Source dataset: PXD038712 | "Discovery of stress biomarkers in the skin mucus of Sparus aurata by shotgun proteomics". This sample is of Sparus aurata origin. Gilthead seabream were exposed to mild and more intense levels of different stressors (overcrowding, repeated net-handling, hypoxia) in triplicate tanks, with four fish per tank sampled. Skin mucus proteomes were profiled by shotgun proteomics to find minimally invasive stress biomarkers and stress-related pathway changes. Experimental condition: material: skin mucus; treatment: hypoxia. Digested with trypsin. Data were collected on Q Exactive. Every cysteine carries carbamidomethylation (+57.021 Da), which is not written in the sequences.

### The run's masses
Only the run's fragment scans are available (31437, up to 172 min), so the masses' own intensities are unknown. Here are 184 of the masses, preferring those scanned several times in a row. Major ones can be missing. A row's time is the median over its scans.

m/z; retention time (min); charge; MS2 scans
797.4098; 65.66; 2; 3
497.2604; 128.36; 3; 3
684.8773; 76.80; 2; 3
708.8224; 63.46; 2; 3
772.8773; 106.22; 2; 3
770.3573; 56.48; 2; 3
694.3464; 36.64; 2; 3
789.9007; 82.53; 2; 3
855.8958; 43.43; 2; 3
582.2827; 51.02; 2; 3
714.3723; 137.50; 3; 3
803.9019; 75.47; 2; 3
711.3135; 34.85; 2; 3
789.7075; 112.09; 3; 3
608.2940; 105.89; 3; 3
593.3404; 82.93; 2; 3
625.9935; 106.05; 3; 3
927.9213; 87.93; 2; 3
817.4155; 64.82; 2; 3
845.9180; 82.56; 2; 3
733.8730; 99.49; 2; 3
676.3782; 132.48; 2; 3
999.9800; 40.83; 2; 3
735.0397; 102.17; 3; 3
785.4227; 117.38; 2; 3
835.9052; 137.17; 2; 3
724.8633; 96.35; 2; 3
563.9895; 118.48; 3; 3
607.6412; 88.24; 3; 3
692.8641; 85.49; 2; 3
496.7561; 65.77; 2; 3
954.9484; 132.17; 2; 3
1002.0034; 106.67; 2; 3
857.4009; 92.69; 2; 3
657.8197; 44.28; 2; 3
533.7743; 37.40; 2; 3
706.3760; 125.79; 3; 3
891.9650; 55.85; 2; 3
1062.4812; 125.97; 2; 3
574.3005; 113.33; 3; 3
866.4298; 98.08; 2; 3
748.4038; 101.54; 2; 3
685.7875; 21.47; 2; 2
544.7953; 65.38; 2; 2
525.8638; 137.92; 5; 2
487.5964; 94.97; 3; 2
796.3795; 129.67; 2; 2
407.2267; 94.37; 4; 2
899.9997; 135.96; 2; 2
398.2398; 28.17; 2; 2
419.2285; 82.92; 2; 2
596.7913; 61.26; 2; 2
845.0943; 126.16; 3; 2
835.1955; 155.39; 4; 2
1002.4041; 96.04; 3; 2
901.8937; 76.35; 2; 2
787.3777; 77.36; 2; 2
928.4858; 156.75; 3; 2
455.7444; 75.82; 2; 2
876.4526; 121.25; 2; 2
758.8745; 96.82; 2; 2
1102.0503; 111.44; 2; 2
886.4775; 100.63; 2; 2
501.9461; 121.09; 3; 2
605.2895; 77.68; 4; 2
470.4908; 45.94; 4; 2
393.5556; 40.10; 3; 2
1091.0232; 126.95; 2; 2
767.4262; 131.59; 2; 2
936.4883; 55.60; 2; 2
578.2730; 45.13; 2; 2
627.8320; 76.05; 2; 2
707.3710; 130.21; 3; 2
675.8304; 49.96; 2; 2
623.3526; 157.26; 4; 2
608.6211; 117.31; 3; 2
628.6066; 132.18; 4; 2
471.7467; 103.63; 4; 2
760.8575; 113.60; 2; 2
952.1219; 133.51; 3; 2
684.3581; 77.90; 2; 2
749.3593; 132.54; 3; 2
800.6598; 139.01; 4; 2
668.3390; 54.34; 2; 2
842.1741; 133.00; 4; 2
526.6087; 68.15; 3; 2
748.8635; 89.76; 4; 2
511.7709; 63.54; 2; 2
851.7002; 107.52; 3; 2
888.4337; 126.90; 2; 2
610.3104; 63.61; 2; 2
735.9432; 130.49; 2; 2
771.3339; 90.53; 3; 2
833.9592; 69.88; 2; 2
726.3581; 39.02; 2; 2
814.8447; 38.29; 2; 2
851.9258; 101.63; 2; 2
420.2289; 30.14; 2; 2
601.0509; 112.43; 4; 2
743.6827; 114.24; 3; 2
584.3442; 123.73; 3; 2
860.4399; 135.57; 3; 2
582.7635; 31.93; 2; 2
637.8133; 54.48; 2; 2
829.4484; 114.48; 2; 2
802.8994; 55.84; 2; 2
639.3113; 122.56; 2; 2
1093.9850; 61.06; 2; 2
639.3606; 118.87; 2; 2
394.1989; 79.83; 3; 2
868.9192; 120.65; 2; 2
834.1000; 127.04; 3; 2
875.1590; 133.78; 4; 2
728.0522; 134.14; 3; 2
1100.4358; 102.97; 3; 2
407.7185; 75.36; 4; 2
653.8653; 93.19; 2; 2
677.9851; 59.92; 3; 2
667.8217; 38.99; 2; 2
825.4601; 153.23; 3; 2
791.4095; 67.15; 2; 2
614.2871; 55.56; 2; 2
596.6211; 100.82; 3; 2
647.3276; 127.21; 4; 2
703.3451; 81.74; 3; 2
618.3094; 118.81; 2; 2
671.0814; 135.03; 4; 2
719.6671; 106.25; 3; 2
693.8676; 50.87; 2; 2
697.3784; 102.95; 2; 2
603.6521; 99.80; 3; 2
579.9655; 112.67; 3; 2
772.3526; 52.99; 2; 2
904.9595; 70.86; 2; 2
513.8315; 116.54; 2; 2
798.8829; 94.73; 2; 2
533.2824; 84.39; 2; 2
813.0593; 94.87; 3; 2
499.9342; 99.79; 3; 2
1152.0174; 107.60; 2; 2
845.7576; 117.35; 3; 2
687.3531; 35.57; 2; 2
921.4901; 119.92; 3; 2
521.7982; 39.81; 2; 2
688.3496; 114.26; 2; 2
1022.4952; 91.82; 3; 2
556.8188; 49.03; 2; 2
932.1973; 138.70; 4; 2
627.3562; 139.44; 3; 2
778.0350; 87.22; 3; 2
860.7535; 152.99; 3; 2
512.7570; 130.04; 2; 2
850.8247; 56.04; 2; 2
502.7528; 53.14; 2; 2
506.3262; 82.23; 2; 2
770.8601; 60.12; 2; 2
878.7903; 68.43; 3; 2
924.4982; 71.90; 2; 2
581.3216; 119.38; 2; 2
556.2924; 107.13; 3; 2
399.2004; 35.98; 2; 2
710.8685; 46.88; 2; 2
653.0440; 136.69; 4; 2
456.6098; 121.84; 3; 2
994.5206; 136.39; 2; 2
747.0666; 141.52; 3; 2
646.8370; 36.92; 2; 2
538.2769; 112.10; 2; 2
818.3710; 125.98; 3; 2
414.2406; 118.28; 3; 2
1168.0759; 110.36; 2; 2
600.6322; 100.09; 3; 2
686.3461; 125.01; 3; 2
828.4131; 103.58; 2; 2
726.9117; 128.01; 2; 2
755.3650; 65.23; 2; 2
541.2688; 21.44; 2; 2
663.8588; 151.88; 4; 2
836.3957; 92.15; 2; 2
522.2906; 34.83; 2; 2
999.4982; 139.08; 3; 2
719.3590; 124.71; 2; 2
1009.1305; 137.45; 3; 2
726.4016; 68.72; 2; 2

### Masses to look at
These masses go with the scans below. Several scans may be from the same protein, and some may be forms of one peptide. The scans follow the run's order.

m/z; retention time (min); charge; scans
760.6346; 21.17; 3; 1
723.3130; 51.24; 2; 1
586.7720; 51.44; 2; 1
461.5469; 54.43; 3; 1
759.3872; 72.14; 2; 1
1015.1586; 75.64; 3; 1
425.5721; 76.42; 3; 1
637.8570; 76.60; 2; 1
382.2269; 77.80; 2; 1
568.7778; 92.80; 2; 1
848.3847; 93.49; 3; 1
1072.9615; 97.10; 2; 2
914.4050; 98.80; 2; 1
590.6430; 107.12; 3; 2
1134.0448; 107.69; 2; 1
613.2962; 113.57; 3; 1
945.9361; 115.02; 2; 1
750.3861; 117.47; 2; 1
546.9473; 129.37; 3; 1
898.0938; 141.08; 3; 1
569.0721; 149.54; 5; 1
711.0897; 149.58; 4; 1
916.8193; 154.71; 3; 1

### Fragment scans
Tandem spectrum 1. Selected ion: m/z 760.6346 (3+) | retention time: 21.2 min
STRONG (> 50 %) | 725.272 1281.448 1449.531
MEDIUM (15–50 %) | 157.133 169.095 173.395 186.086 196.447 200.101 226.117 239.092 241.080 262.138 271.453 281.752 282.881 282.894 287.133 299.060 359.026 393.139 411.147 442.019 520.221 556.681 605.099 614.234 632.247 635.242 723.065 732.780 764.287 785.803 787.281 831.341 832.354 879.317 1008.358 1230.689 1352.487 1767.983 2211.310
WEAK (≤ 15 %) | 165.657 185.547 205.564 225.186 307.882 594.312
Matches:
1. EESTGQAQPAGSEEDEDEEDK | 99%
Identified fragments:
  169.095 internal PA
  186.086 internal GQ
  200.101 internal QA
  226.117 internal QP
  241.080 b2-H2O
  262.138 y2
  287.133 internal TGQ
  520.221 y4
  614.234 b6-H2O
  632.247 b6
  635.242 y5
  725.272 y13^2
  764.287 y6
  831.341 b8
  879.317 y7
  1008.358 y8
  1281.448 y11
  1352.487 y12
  1449.531 y13

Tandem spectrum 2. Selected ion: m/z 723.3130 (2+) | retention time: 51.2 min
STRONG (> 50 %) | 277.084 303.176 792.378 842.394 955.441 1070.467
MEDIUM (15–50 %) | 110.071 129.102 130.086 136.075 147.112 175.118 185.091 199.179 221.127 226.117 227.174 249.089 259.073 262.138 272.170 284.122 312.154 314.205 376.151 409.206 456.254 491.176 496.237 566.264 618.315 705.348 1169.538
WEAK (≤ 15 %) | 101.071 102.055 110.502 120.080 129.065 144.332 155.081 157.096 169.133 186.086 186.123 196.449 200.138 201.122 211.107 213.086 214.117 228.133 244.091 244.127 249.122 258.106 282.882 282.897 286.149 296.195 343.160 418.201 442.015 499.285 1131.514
Matches:
1. M[+15.9949]EVDYSSTVDQR | 99%
Identified fragments:
  101.071 imm(Q)
  102.055 imm(E)
  136.075 imm(Y)
  175.118 y1
  201.122 internal TV
  213.086 b2-CH4SO
  244.091 internal DQ
  249.089 a2
  259.073 b2-H2O
  277.084 b2
  286.149 y2-NH3
  303.176 y2
  312.154 b3-CH4SO
  343.160 internal VDQ
  376.151 b3
  418.201 y3
  491.176 b4
  618.315 y5
  705.348 y6
  792.378 y7
  955.441 y8
  1070.467 y9
  1169.538 y10

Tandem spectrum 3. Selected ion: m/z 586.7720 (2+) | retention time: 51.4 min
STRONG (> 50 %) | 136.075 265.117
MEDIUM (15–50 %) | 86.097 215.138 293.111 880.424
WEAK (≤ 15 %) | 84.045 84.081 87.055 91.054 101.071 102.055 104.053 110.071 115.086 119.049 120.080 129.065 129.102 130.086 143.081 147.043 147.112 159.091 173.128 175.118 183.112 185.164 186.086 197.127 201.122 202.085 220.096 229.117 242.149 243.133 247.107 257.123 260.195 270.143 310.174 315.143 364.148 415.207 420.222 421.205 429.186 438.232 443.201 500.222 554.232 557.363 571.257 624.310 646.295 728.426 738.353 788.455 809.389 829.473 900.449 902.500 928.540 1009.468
Matches:
1. YEAANWQYK | 99%
Identified fragments:
  84.045 imm(E-H2O)
  84.081 imm(K-NH3)
  87.055 imm(N)
  101.071 imm(Q)
  102.055 imm(E)
  115.086 internal AA-CO
  129.102 y1-H2O
  130.086 y1-NH3
  136.075 imm(Y)
  143.081 internal AA
  147.112 y1
  159.091 imm(W)
  186.086 internal AN
  257.123 internal AAN
  265.117 a2
  293.111 b2
  310.174 y2
  315.143 internal WQ
  364.148 b3
  420.222 y3-H2O
  421.205 y3-NH3
  429.186 internal NWQ
  438.232 y3
  443.201 internal AANW
  500.222 internal ANWQ
  624.310 y4
  738.353 y5
  809.389 y6
  880.424 y7
  1009.468 y8
Probably mixed in: EIVTGNPTVIK [z=2] - b2 243.133, y2 260.195, y5 557.363, y7 728.426, y8 829.473, y9 928.540

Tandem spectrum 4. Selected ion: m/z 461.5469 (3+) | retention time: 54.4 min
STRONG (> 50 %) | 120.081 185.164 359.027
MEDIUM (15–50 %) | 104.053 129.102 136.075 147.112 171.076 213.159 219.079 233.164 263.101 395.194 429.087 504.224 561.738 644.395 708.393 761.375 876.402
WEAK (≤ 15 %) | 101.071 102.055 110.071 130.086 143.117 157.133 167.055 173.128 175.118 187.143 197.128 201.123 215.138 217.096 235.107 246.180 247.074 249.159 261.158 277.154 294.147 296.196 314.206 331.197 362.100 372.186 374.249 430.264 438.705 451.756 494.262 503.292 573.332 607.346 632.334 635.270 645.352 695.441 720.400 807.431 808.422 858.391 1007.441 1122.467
Matches:
1. LFDMDEEERAK | 99%
Identified fragments:
  102.055 imm(E)
  104.053 imm(M)
  120.081 imm(F)
  129.102 y1-H2O
  130.086 y1-NH3
  147.112 y1
  201.123 y2-NH3
  233.164 a2
  261.158 b2
  362.100 internal DMD
  372.186 y6-H2O^2
  374.249 y3
  438.705 y7^2
  503.292 y4
  504.224 y8^2
  561.738 y9^2
  632.334 y5
  635.270 y10^2
  761.375 y6
  858.391 y7-H2O
  876.402 y7
  1007.441 y8
  1122.467 y9

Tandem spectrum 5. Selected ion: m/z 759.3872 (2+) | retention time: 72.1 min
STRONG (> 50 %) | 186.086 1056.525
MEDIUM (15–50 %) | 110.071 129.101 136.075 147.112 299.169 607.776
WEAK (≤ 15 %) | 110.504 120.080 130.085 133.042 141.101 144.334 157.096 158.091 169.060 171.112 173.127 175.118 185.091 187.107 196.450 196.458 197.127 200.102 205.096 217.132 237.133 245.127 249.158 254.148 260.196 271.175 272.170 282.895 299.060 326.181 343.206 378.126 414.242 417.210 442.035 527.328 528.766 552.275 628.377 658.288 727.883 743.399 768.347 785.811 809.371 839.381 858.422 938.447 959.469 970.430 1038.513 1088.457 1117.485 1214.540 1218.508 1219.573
Matches:
1. ANLYPTDDTLAPAR | 90%
Identified fragments:
  136.075 imm(Y)
  158.091 a2
  169.060 b2-NH3
  175.118 y1
  186.086 b2
  271.175 a3
  299.169 b3
  326.181 y3-NH3
  343.206 y3
  414.242 y4
  527.328 y5
  528.766 y10^2
  628.377 y6
  743.399 y7
  858.422 y8
  959.469 y9
  1038.513 y10-H2O
  1056.525 y10

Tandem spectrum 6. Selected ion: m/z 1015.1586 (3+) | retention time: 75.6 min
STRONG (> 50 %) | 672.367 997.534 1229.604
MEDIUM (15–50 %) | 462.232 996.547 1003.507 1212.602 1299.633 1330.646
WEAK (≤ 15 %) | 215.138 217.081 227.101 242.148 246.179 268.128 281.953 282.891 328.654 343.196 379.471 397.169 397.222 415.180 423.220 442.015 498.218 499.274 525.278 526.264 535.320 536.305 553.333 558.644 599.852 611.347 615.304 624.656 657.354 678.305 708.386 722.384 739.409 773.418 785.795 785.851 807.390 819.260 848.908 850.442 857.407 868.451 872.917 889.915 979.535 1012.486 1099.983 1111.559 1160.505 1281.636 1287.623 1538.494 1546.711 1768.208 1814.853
Matches:
1. KPTTQTPEEVTSPTSETPEPVAMETEVK | 90%
Identified fragments:
  246.179 y2
  415.180 internal PTSE
  423.220 internal PEPV
  615.304 y11^2
  657.354 b6
  807.390 y7
  857.407 b16^2
  872.917 y16^2
  1003.507 y9
  1012.486 b9
  1111.559 b10
  1212.602 b11
  1229.604 y11
  1299.633 b12
  1330.646 y12
  1546.711 y14
  1814.853 b17

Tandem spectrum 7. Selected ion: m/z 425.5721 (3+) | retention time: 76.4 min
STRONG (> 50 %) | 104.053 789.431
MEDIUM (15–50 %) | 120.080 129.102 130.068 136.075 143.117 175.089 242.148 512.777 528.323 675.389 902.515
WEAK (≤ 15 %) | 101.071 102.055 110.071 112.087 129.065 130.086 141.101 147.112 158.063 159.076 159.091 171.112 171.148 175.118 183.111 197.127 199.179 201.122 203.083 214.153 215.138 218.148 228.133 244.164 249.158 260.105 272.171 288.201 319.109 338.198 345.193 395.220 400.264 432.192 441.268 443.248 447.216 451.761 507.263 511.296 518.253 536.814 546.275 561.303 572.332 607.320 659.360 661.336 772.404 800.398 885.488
Matches:
1. MAGIINFQRPK | 99%
Identified fragments:
  101.071 imm(Q)
  104.053 imm(M)
  112.087 imm(R-NH3)
  120.080 imm(F)
  129.065 internal AG
  129.102 y1-H2O
  130.086 y1-NH3
  143.117 internal GI-CO
  147.112 y1
  171.112 internal GI
  175.089 a2
  203.083 b2
  228.133 internal IN
  242.148 internal AGI
  244.164 y2
  260.105 b3
  338.198 y5^2
  395.220 y6^2
  400.264 y3
  443.248 y7-NH3^2
  451.761 y7^2
  507.263 b9-H2O^2
  511.296 y4-NH3
  528.323 y4
  536.814 y9^2
  546.275 internal NFQR
  572.332 y10^2
  675.389 y5
  772.404 y6-NH3
  789.431 y6
  885.488 y7-NH3
  902.515 y7

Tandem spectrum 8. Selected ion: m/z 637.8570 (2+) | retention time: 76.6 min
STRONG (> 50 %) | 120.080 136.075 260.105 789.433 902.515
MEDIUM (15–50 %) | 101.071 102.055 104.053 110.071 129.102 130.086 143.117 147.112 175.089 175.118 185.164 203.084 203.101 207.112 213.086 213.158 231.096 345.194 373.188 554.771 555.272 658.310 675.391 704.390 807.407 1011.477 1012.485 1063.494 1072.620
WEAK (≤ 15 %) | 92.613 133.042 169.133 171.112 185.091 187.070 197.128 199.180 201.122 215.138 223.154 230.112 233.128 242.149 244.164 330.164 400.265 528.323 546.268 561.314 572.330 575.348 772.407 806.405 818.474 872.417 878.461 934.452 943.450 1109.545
Same neutral mass as scan 7, in a different charge state and at about the same time. Recurring here: that scan's y1, y2, y3, y4, y5, y6, y7 and y10^2.
Matches:
1. MAGIINFQRPK | 99%
Identified fragments:
  101.071 imm(Q)
  104.053 imm(M)
  120.080 imm(F)
  129.102 y1-H2O
  130.086 y1-NH3
  147.112 y1
  175.089 a2
  203.084 b2
  242.149 internal AGI
  244.164 y2
  260.105 b3
  345.194 a4
  373.188 b4
  400.265 y3
  528.323 y4
  572.330 y10^2
  675.391 y5
  772.407 y6-NH3
  789.433 y6
  902.515 y7
  1072.620 y9

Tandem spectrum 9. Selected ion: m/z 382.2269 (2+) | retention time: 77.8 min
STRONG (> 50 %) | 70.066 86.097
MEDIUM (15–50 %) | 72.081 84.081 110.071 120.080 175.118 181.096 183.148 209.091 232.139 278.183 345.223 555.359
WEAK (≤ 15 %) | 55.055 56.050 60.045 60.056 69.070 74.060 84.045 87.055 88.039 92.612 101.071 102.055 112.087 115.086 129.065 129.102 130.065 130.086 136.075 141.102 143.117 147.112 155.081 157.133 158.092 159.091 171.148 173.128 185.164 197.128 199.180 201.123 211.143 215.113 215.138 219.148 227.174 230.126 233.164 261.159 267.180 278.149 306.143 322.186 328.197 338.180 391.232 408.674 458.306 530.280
Matches:
1. [-17.0265]-QPPLIGR | 98%
Identified fragments:
  70.066 imm(P)
  84.045 a1
  86.097 imm(L/I)
  101.071 imm(Q)
  112.087 imm(R-NH3)
  158.092 y1-NH3
  175.118 y1
  181.096 a2
  183.148 internal PL-CO
  199.180 internal LI-CO
  209.091 b2
  211.143 internal PL
  215.113 y2-NH3
  227.174 internal LI
  232.139 y2
  278.149 a3
  278.183 y5^2
  306.143 b3
  328.197 y3-NH3
  345.223 y3
  458.306 y4
  555.359 y5

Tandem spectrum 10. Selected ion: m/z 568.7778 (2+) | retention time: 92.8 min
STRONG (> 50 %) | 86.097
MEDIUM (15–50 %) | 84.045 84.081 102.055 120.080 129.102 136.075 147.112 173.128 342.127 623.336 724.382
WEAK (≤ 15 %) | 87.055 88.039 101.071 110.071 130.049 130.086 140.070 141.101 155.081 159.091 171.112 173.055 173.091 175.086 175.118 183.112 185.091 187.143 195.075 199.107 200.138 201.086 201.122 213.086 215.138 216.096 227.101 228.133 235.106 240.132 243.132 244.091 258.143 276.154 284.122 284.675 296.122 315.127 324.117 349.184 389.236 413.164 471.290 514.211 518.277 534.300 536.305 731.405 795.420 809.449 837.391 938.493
Matches:
1. [-17.0265]-QTEATSFLEK | 99%
Identified fragments:
  84.045 a1
  84.081 imm(K-NH3)
  86.097 imm(L/I)
  101.071 imm(Q)
  102.055 imm(E)
  120.080 imm(F)
  129.102 y1-H2O
  130.086 y1-NH3
  147.112 y1
  155.081 internal AT-H2O
  173.091 internal AT
  185.091 a2
  195.075 b2-H2O
  201.086 internal EA
  213.086 b2
  215.138 internal LE-CO
  235.106 internal SF
  243.132 internal LE
  258.143 y2-H2O
  276.154 y2
  324.117 b3-H2O
  342.127 b3
  389.236 y3
  413.164 b4
  514.211 b5
  536.305 y4
  623.336 y5
  724.382 y6
  795.420 y7

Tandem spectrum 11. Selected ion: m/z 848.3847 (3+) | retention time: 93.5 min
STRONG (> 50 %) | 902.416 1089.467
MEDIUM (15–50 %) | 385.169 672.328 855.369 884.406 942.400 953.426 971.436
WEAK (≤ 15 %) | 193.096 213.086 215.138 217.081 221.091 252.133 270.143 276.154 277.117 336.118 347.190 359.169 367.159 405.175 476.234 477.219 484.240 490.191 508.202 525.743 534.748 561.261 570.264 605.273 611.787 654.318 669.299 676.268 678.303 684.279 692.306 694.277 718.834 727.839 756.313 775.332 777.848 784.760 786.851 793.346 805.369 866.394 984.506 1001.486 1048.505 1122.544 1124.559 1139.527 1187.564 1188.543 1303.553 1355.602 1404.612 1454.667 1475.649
Matches:
1. ELREGSPDSPATDVFSYSEEAEK | 99%
Identified fragments:
  213.086 internal PD
  215.138 a2
  217.081 internal TD
  252.133 internal PAT-H2O
  270.143 internal PAT
  276.154 y2
  347.190 y3
  385.169 internal PATD
  476.234 y4
  477.219 b9-H2O^2
  484.240 internal PATDV
  525.743 b10-H2O^2
  534.748 b10^2
  561.261 b11-H2O^2
  570.264 b11^2
  605.273 y5
  611.787 b12-H2O^2
  654.318 b6-H2O
  669.299 b13-H2O^2
  672.328 b6
  678.303 b13^2
  692.306 y6
  718.834 b14-H2O^2
  727.839 b14^2
  777.848 y14-H2O^2
  786.851 y14^2
  805.369 y22^3
  855.369 y7
  866.394 b8-H2O
  884.406 b8
  942.400 y8
  953.426 b9-H2O
  971.436 b9
  1089.467 y9
  1139.527 b11
  1188.543 y10
  1303.553 y11
  1355.602 b13
  1404.612 y12
  1454.667 b14
  1475.649 y13

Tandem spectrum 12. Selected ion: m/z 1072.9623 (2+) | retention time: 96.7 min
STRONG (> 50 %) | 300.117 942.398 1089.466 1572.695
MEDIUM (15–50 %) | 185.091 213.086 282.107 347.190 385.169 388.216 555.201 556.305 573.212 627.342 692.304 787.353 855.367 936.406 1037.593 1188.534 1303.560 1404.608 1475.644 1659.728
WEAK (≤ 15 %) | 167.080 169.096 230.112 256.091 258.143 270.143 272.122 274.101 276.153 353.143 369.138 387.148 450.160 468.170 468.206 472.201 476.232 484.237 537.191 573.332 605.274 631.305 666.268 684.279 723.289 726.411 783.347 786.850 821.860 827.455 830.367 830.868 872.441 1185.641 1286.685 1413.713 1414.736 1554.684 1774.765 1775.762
Against scan 11, this peptide measures about 398.22 Da lighter. The peaks in common include that scan's y7, y8, y9, y10, y11, y12, y13 and y14^2. Shifted by that mass: scan 11's b6 to 274.101 (b3 here), b9 to 573.212 (b6 here).
Matches:
1. EGSPDSPATDVFSYSEEAEK | 99%
Identified fragments:
  167.080 internal SP-H2O
  169.096 internal PA
  185.091 internal SP
  213.086 internal PD
  256.091 b3-H2O
  258.143 y2-H2O
  270.143 internal PAT
  274.101 b3
  276.153 y2
  282.107 internal SPD-H2O
  300.117 internal SPD
  347.190 y3
  353.143 b4-H2O
  385.169 internal PATD
  387.148 internal SPDS
  468.170 b5-H2O
  468.206 internal PDSPA
  476.232 y4
  484.237 internal PATDV
  555.201 b6-H2O
  573.212 b6
  605.274 y5
  631.305 internal PATDVF
  692.304 y6
  723.289 b8-H2O
  786.850 y14^2
  787.353 y14^2 isotope
  821.860 y15-NH3^2
  830.367 y15^2
  830.868 y15^2 isotope
  855.367 y7
  936.406 y17^2
  942.398 y8
  1089.466 y9
  1188.534 y10
  1303.560 y11
  1404.608 y12
  1475.644 y13
  1554.684 y14-H2O
  1572.695 y14
  1659.728 y15
  1774.765 y16
  1775.762 y16 isotope

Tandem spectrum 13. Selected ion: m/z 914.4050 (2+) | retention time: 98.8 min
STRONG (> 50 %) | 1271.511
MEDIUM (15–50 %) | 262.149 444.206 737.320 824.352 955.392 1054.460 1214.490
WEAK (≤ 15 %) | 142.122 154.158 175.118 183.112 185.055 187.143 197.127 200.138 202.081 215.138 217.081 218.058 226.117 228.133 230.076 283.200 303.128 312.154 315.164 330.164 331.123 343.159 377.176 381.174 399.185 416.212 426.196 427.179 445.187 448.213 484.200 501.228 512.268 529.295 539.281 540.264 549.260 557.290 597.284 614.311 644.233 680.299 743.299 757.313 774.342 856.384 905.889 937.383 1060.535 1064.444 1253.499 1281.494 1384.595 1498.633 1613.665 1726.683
Matches:
1. ITDNIGCVMSGMTADSR | 99%
Identified fragments:
  175.118 y1
  187.143 a2
  197.127 b2-H2O
  200.138 internal NI-CO
  202.081 internal DN-CO
  215.138 b2
  217.081 internal TD
  218.058 internal GC
  228.133 internal NI
  230.076 internal DN
  262.149 y2
  312.154 b3-H2O
  330.164 b3
  331.123 internal TDN
  343.159 internal DNI
  377.176 y3
  416.212 a4
  426.196 b4-H2O
  427.179 b4-NH3
  444.206 b4
  445.187 internal NIGC
  448.213 y4
  529.295 a5
  539.281 b5-H2O
  540.264 b5-NH3
  549.260 y5
  557.290 b5
  597.284 b6-NH3
  614.311 b6
  680.299 y6
  737.320 y7
  757.313 b7-NH3
  774.342 b7
  824.352 y8
  856.384 b8-NH3
  905.889 p-NH3^2
  937.383 y9-H2O
  955.392 y9
  1054.460 y10
  1214.490 y11
  1253.499 y12-H2O
  1271.511 y12
  1384.595 y13
  1498.633 y14
  1613.665 y15

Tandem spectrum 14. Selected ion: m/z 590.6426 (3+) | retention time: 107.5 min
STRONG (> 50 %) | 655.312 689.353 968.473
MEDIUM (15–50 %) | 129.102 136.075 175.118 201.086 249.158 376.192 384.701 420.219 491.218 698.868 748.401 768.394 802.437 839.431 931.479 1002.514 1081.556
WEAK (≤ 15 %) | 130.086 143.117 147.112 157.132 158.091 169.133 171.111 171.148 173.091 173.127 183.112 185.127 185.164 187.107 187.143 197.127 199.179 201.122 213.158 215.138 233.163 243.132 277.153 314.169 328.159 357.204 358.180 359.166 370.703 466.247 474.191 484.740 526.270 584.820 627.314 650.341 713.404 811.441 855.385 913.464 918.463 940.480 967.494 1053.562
Matches:
1. NRSPAEIAELVVDNSR | 99%
Identified fragments:
  157.132 internal IA-CO
  158.091 y1-NH3
  173.091 internal AE-CO
  175.118 y1
  185.127 internal IA
  185.164 internal LV-CO
  201.086 internal AE
  213.158 internal LV
  215.138 internal EI-CO
  243.132 internal EI
  314.169 internal AEI
  328.159 b6^2
  358.180 b3
  359.166 y3-NH3
  376.192 y3
  384.701 b7^2
  420.219 b8^2
  466.247 y8^2
  474.191 y4-NH3
  484.740 b9^2
  491.218 y4
  526.270 b5
  627.314 a6
  655.312 b6
  689.353 y6
  768.394 b7
  802.437 y7
  811.441 a8
  839.431 b8
  913.464 y8-H2O
  931.479 y8
  940.480 a9
  968.473 b9
  1002.514 y9
  1053.562 a10
  1081.556 b10

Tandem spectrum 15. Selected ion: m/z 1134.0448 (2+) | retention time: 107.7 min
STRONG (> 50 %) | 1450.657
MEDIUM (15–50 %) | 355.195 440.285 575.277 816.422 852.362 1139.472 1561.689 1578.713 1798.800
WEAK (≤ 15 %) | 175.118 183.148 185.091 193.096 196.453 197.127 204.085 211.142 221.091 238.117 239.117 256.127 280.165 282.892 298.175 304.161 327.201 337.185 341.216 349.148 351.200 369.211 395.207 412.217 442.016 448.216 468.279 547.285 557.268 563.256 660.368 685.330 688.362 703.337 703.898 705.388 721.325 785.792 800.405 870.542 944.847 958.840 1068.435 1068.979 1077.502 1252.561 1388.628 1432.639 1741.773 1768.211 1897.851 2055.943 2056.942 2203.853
Matches: none found

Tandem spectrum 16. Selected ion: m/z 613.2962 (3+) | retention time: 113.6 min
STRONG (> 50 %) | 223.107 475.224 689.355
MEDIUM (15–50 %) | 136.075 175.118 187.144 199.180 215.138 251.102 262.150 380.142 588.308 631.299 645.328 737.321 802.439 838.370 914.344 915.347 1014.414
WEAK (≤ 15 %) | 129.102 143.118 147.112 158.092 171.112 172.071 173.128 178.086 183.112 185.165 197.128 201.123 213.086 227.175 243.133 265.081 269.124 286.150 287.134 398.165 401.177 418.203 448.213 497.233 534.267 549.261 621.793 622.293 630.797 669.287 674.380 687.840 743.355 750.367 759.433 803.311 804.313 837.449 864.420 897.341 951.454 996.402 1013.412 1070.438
Matches:
1. ITENIGCVLTGMTADSR | 99%
Identified fragments:
  158.092 y1-NH3
  175.118 y1
  187.144 a2
  197.128 b2-H2O
  215.138 b2
  262.150 y2
  448.213 y4
  549.261 y5
  737.321 y7
  838.370 y8
  951.454 y9

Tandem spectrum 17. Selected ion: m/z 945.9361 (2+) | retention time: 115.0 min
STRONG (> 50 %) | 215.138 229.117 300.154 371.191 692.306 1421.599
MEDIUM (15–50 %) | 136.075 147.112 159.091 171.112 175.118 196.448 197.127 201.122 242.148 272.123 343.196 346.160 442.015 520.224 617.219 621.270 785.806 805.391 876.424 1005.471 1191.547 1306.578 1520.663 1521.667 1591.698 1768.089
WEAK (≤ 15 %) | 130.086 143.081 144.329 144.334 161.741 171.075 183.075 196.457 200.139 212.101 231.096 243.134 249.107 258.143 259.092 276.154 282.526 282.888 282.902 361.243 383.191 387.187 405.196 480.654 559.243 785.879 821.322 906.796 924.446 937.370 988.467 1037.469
Matches:
1. VEAAVDDWEAIATDEEK | 99%
Identified fragments:
  130.086 y1-NH3
  143.081 internal AA
  147.112 y1
  159.091 imm(W)
  171.112 internal AV
  201.122 a2
  229.117 b2
  231.096 internal EE-CO
  242.148 internal AAV
  258.143 y2-H2O
  259.092 internal EE
  272.123 internal EAA
  276.154 y2
  300.154 b3
  343.196 a4
  371.191 b4
  387.187 y3-H2O
  405.196 y3
  520.224 y4
  621.270 y5
  692.306 y6
  805.391 y7
  876.424 y8
  1005.471 y9
  1191.547 y10
  1306.578 y11
  1421.599 y12
  1520.663 y13
  1521.667 y13 isotope
  1591.698 y14

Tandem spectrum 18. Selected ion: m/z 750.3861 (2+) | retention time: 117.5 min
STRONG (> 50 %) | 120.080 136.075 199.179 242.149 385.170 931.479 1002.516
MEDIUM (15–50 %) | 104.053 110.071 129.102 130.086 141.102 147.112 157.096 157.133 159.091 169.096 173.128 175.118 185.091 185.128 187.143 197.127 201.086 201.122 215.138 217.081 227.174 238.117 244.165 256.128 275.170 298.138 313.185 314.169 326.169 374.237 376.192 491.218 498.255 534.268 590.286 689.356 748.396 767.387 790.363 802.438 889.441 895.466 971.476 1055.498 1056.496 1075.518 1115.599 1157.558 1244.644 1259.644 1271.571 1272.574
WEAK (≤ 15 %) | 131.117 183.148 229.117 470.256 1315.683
Relative to scan 14, this peptide measures about 270.15 Da lighter. The peaks in common include that scan's y1, y3, y4, y6, y7, y8 and y9. Moved by the same mass: scan 14's b5 to 256.128 (b3 here), b6 to 385.170 (b4 here), b7 to 498.255 (b5 here).
Matches:
1. SPAEIAELVVDNSR | 99%
Identified fragments:
  157.096 a2
  175.118 y1
  185.091 b2
  238.117 b3-H2O
  256.128 b3
  298.138 internal PAE
  314.169 internal AEI
  376.192 y3
  385.170 b4
  470.256 a5
  491.218 y4
  498.255 b5
  590.286 y5
  689.356 y6
  802.438 y7
  931.479 y8
  1002.516 y9
  1115.599 y10
  1244.644 y11
  1315.683 y12
Probably mixed in: LQALWVTCDGLPK [z=2] - y1 147.112, b2 242.149, y2 244.165, b3 313.185, y8 889.441, y9 1075.518, y11 1259.644

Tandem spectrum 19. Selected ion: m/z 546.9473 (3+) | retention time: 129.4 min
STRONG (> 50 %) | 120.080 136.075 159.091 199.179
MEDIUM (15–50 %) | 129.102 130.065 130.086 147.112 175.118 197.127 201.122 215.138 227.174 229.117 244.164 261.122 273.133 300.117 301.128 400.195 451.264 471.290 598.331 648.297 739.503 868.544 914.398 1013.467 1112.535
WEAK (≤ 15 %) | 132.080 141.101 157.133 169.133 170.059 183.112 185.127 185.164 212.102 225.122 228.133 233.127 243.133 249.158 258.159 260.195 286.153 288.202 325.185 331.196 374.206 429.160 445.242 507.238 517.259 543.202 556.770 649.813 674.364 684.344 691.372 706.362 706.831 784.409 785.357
Matches:
1. LLNWVVEHMGESPK | 99%
Identified fragments:
  129.102 y1-H2O
  130.086 y1-NH3
  147.112 y1
  159.091 imm(W)
  199.179 a2
  227.174 b2
  244.164 y2
  331.196 y3
  400.195 internal NWV
  507.238 y9^2
  517.259 y5
  556.770 y10^2
  648.297 y6
  649.813 y11^2
  706.831 y12^2
  785.357 y7
  914.398 y8
  1013.467 y9
  1112.535 y10

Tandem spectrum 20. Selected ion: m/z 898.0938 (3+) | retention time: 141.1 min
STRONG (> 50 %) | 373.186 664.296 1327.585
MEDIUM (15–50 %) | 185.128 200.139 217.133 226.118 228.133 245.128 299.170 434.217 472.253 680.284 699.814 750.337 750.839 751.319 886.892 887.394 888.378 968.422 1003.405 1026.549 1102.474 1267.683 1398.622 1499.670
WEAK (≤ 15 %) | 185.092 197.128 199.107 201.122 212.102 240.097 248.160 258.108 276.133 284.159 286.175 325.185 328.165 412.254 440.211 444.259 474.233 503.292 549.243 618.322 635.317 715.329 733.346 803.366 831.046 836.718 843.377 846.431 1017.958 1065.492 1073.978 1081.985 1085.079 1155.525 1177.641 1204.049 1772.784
Matches:
1. IATPFQVYSWTAPQVDHAMDCVR | 99%
Identified fragments:
  185.128 b2
  199.107 internal TP
  200.139 internal QV-CO
  217.133 internal PF-CO
  226.118 internal PQ
  228.133 internal QV
  245.128 internal PF
  276.133 internal FQ
  286.175 b3
  325.185 internal PQV
  373.186 internal PFQ
  434.217 y3
  440.211 internal PQVD
  472.253 internal PFQV
  474.233 internal TPFQ
  549.243 y4
  635.317 internal PFQVY
  664.296 y11^2
  680.284 y5
  699.814 y12^2
  750.337 y13^2
  750.839 y13^2 isotope
  751.319 y6
  836.718 y21^3
  843.377 y14^2
  886.892 y15^2
  887.394 y15^2 isotope
  888.378 y7
  968.422 y16^2
  1003.405 y8
  1017.958 y17^2
  1081.985 y18^2
  1102.474 y9
  1155.525 y19^2
  1204.049 y20^2
  1327.585 y11
  1398.622 y12
  1499.670 y13
  1772.784 y15

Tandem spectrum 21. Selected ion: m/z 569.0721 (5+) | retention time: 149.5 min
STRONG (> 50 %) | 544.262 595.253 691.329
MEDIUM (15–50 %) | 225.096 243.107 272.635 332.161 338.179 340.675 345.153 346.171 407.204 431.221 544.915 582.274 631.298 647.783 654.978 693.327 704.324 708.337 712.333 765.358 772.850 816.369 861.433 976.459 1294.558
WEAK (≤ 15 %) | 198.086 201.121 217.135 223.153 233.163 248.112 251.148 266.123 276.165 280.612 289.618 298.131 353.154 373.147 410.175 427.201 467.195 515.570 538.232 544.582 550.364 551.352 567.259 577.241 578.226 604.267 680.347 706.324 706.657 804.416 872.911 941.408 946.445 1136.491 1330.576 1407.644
Matches:
1. GAHSGQGLGNAFLSHISACDGIFHMTR | 99%
Identified fragments:
  201.121 internal LS
  223.153 internal HI-CO
  225.096 internal HS
  243.107 internal GQG
  248.112 b3-H2O
  251.148 internal HI
  266.123 b3
  272.635 y4^2
  276.165 y2
  289.618 b7-NH3^2
  298.131 b7^2
  338.179 internal LSH
  346.171 y5^2
  353.154 b4
  407.204 y3
  410.175 b5
  431.221 y7^2
  515.570 y13^3
  538.232 b6
  544.262 y4
  544.582 y14^3
  544.915 y14^3 isotope
  567.259 a7
  577.241 b7-H2O
  578.226 b7-NH3
  582.274 y15^3
  595.253 b7
  604.267 y10^2
  631.298 y16^3
  647.783 y11^2
  654.978 y17^3
  680.347 a8
  691.329 y5
  704.324 y12^2
  708.337 b8
  765.358 b9
  772.850 y13^2
  804.416 y6
  816.369 y14^2
  861.433 y7
  872.911 y15^2
  946.445 y16^2
  976.459 y8
  1136.491 y9
  1294.558 y11
  1407.644 y12

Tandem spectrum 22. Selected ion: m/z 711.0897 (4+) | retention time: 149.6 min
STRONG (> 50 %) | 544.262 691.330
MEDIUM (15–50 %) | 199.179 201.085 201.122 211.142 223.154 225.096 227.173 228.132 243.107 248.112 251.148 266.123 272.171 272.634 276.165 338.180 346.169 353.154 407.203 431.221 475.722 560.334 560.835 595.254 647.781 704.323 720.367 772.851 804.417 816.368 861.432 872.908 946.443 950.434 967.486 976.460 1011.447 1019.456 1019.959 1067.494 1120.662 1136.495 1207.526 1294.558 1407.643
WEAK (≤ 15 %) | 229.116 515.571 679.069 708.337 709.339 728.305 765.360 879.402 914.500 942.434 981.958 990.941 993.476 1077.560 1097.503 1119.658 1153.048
Same neutral mass as scan 21, in a different charge state and at about the same time. The peaks in common include that scan's y11^2, y12, y12^2, y13^2, y13^3, y14^2, y15^2 and y16^2.
Matches:
1. GAHSGQGLGNAFLSHISACDGIFHMTR | 99%
Identified fragments:
  201.122 internal LS
  223.154 internal HI-CO
  225.096 internal HS
  228.132 internal GLG
  243.107 internal GQG
  248.112 b3-H2O
  251.148 internal HI
  266.123 b3
  272.634 y4^2
  276.165 y2
  338.180 internal LSH
  346.169 y5^2
  353.154 b4
  407.203 y3
  431.221 y7^2
  475.722 b11^2
  515.571 y13^3
  544.262 y4
  595.254 b7
  647.781 y11^2
  679.069 y25^4
  691.330 y5
  704.323 y12^2
  708.337 b8
  765.360 b9
  772.851 y13^2
  804.417 y6
  816.368 y14^2
  861.432 y7
  872.908 y15^2
  879.402 b10
  946.443 y16^2
  950.434 b11
  976.460 y8
  981.958 y17^2
  990.941 b20^2
  1019.456 b21^2
  1019.959 b21^2 isotope
  1067.494 y19^2
  1097.503 b12
  1136.495 y9
  1207.526 y10
  1294.558 y11
  1407.643 y12

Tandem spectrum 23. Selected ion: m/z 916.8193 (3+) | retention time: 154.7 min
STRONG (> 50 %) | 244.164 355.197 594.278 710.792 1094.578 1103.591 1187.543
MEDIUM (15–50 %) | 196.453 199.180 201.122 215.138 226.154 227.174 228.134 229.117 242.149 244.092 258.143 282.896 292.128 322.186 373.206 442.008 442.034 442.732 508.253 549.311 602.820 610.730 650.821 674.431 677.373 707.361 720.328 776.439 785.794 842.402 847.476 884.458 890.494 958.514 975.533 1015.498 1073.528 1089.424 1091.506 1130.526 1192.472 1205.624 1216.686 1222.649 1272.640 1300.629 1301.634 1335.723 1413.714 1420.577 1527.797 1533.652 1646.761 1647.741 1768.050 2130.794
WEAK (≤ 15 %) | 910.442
Matches:
1. DPARYPALMDGLLLQGFYQLLEPK | 90%
Identified fragments:
  226.154 y2-H2O
  244.164 y2
  355.197 y3-H2O
  373.206 y3
  442.732 b8^2
  508.253 b9^2
  594.278 b11^2
  602.820 y10-H2O^2
  650.821 b12^2
  707.361 b13^2
  884.458 b8
  890.494 y7
  1015.498 b9
  1094.578 y9
  1130.526 b10
  1187.543 b11
  1205.624 y10-NH3
  1222.649 y10
  1272.640 a12
  1300.629 b12
  1301.634 b12 isotope
  1335.723 y11
  1413.714 b13

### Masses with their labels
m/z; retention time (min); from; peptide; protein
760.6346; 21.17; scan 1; EESTGQAQPAGSEEDEDEEDK; eif5b
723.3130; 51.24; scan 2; M[+15.9949]EVDYSSTVDQR; PSMD12
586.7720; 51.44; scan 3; YEAANWQYK; Proteasome subunit alpha type (A0A671VIW7)
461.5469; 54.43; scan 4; LFDMDEEERAK; Obg-like ATPase 1 (A0A671YQK5)
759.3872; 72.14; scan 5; ANLYPTDDTLAPAR; a variant or close relative of PTPN13
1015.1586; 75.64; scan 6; KPTTQTPEEVTSPTSETPEPVAMETEVK; eif5b
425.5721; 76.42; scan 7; MAGIINFQRPK; PSMD12
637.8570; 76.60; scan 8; MAGIINFQRPK; PSMD12
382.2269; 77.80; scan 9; [-17.0265]-QPPLIGR; Obg-like ATPase 1 (A0A671YQK5)
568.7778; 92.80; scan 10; [-17.0265]-QTEATSFLEK; Proteasome subunit alpha type (A0A671VIW7)
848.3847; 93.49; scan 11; ELREGSPDSPATDVFSYSEEAEK; PSMD12
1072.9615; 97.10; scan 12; EGSPDSPATDVFSYSEEAEK; PSMD12
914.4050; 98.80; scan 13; ITDNIGCVMSGMTADSR; Proteasome subunit alpha type (A0A671VIW7)
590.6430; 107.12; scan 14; NRSPAEIAELVVDNSR; ANP32E
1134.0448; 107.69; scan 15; no label; -
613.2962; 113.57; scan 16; ITENIGCVLTGMTADSR; a variant or close relative of Proteasome subunit alpha type (A0A671VIW7)
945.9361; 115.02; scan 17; VEAAVDDWEAIATDEEK; eif5b
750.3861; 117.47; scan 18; SPAEIAELVVDNSR; ANP32E
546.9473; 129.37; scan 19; LLNWVVEHMGESPK; Zgc:152951 (A0A671XD13)
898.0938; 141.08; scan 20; IATPFQVYSWTAPQVDHAMDCVR; CLUH
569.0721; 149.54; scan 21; GAHSGQGLGNAFLSHISACDGIFHMTR; Obg-like ATPase 1 (A0A671YQK5)
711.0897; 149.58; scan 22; GAHSGQGLGNAFLSHISACDGIFHMTR; Obg-like ATPase 1 (A0A671YQK5)
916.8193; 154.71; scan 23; DPARYPALMDGLLLQGFYQLLEPK; atp6v1e1b

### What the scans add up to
- Scans 1, 6 and 17: 3 peptides of Eukaryotic translation initiation factor 5B (eif5b, A0A671UB71). These scans cover residues 283-310, 313-329 and 340-360 of its 1032 residues.
- Scans 2, 7, 8, 11 and 12: 4 peptides of 26S proteasome non-ATPase regulatory subunit 12 (PSMD12, A0A2R2YUM9). These scans cover residues 16-27, 327-349 and 409-419 of its 456 residues.
- Scans 3, 10, 13 and 16: 4 peptides of Proteasome subunit alpha type (LOC115573545, A0A671VIW7) or of its close relatives.
- Scans 4, 9, 21 and 22: 3 peptides of Obg-like ATPase 1 (LOC115597645, A0A671YQK5). These scans cover residues 11-17, 98-124 and 270-280 of its 396 residues.
- Scans 14 and 18: 2 peptides of Acidic leucine-rich nuclear phosphoprotein 32 family member (ANP32E, A0A671UMS9). These scans cover residues 13-28 of its 250 residues.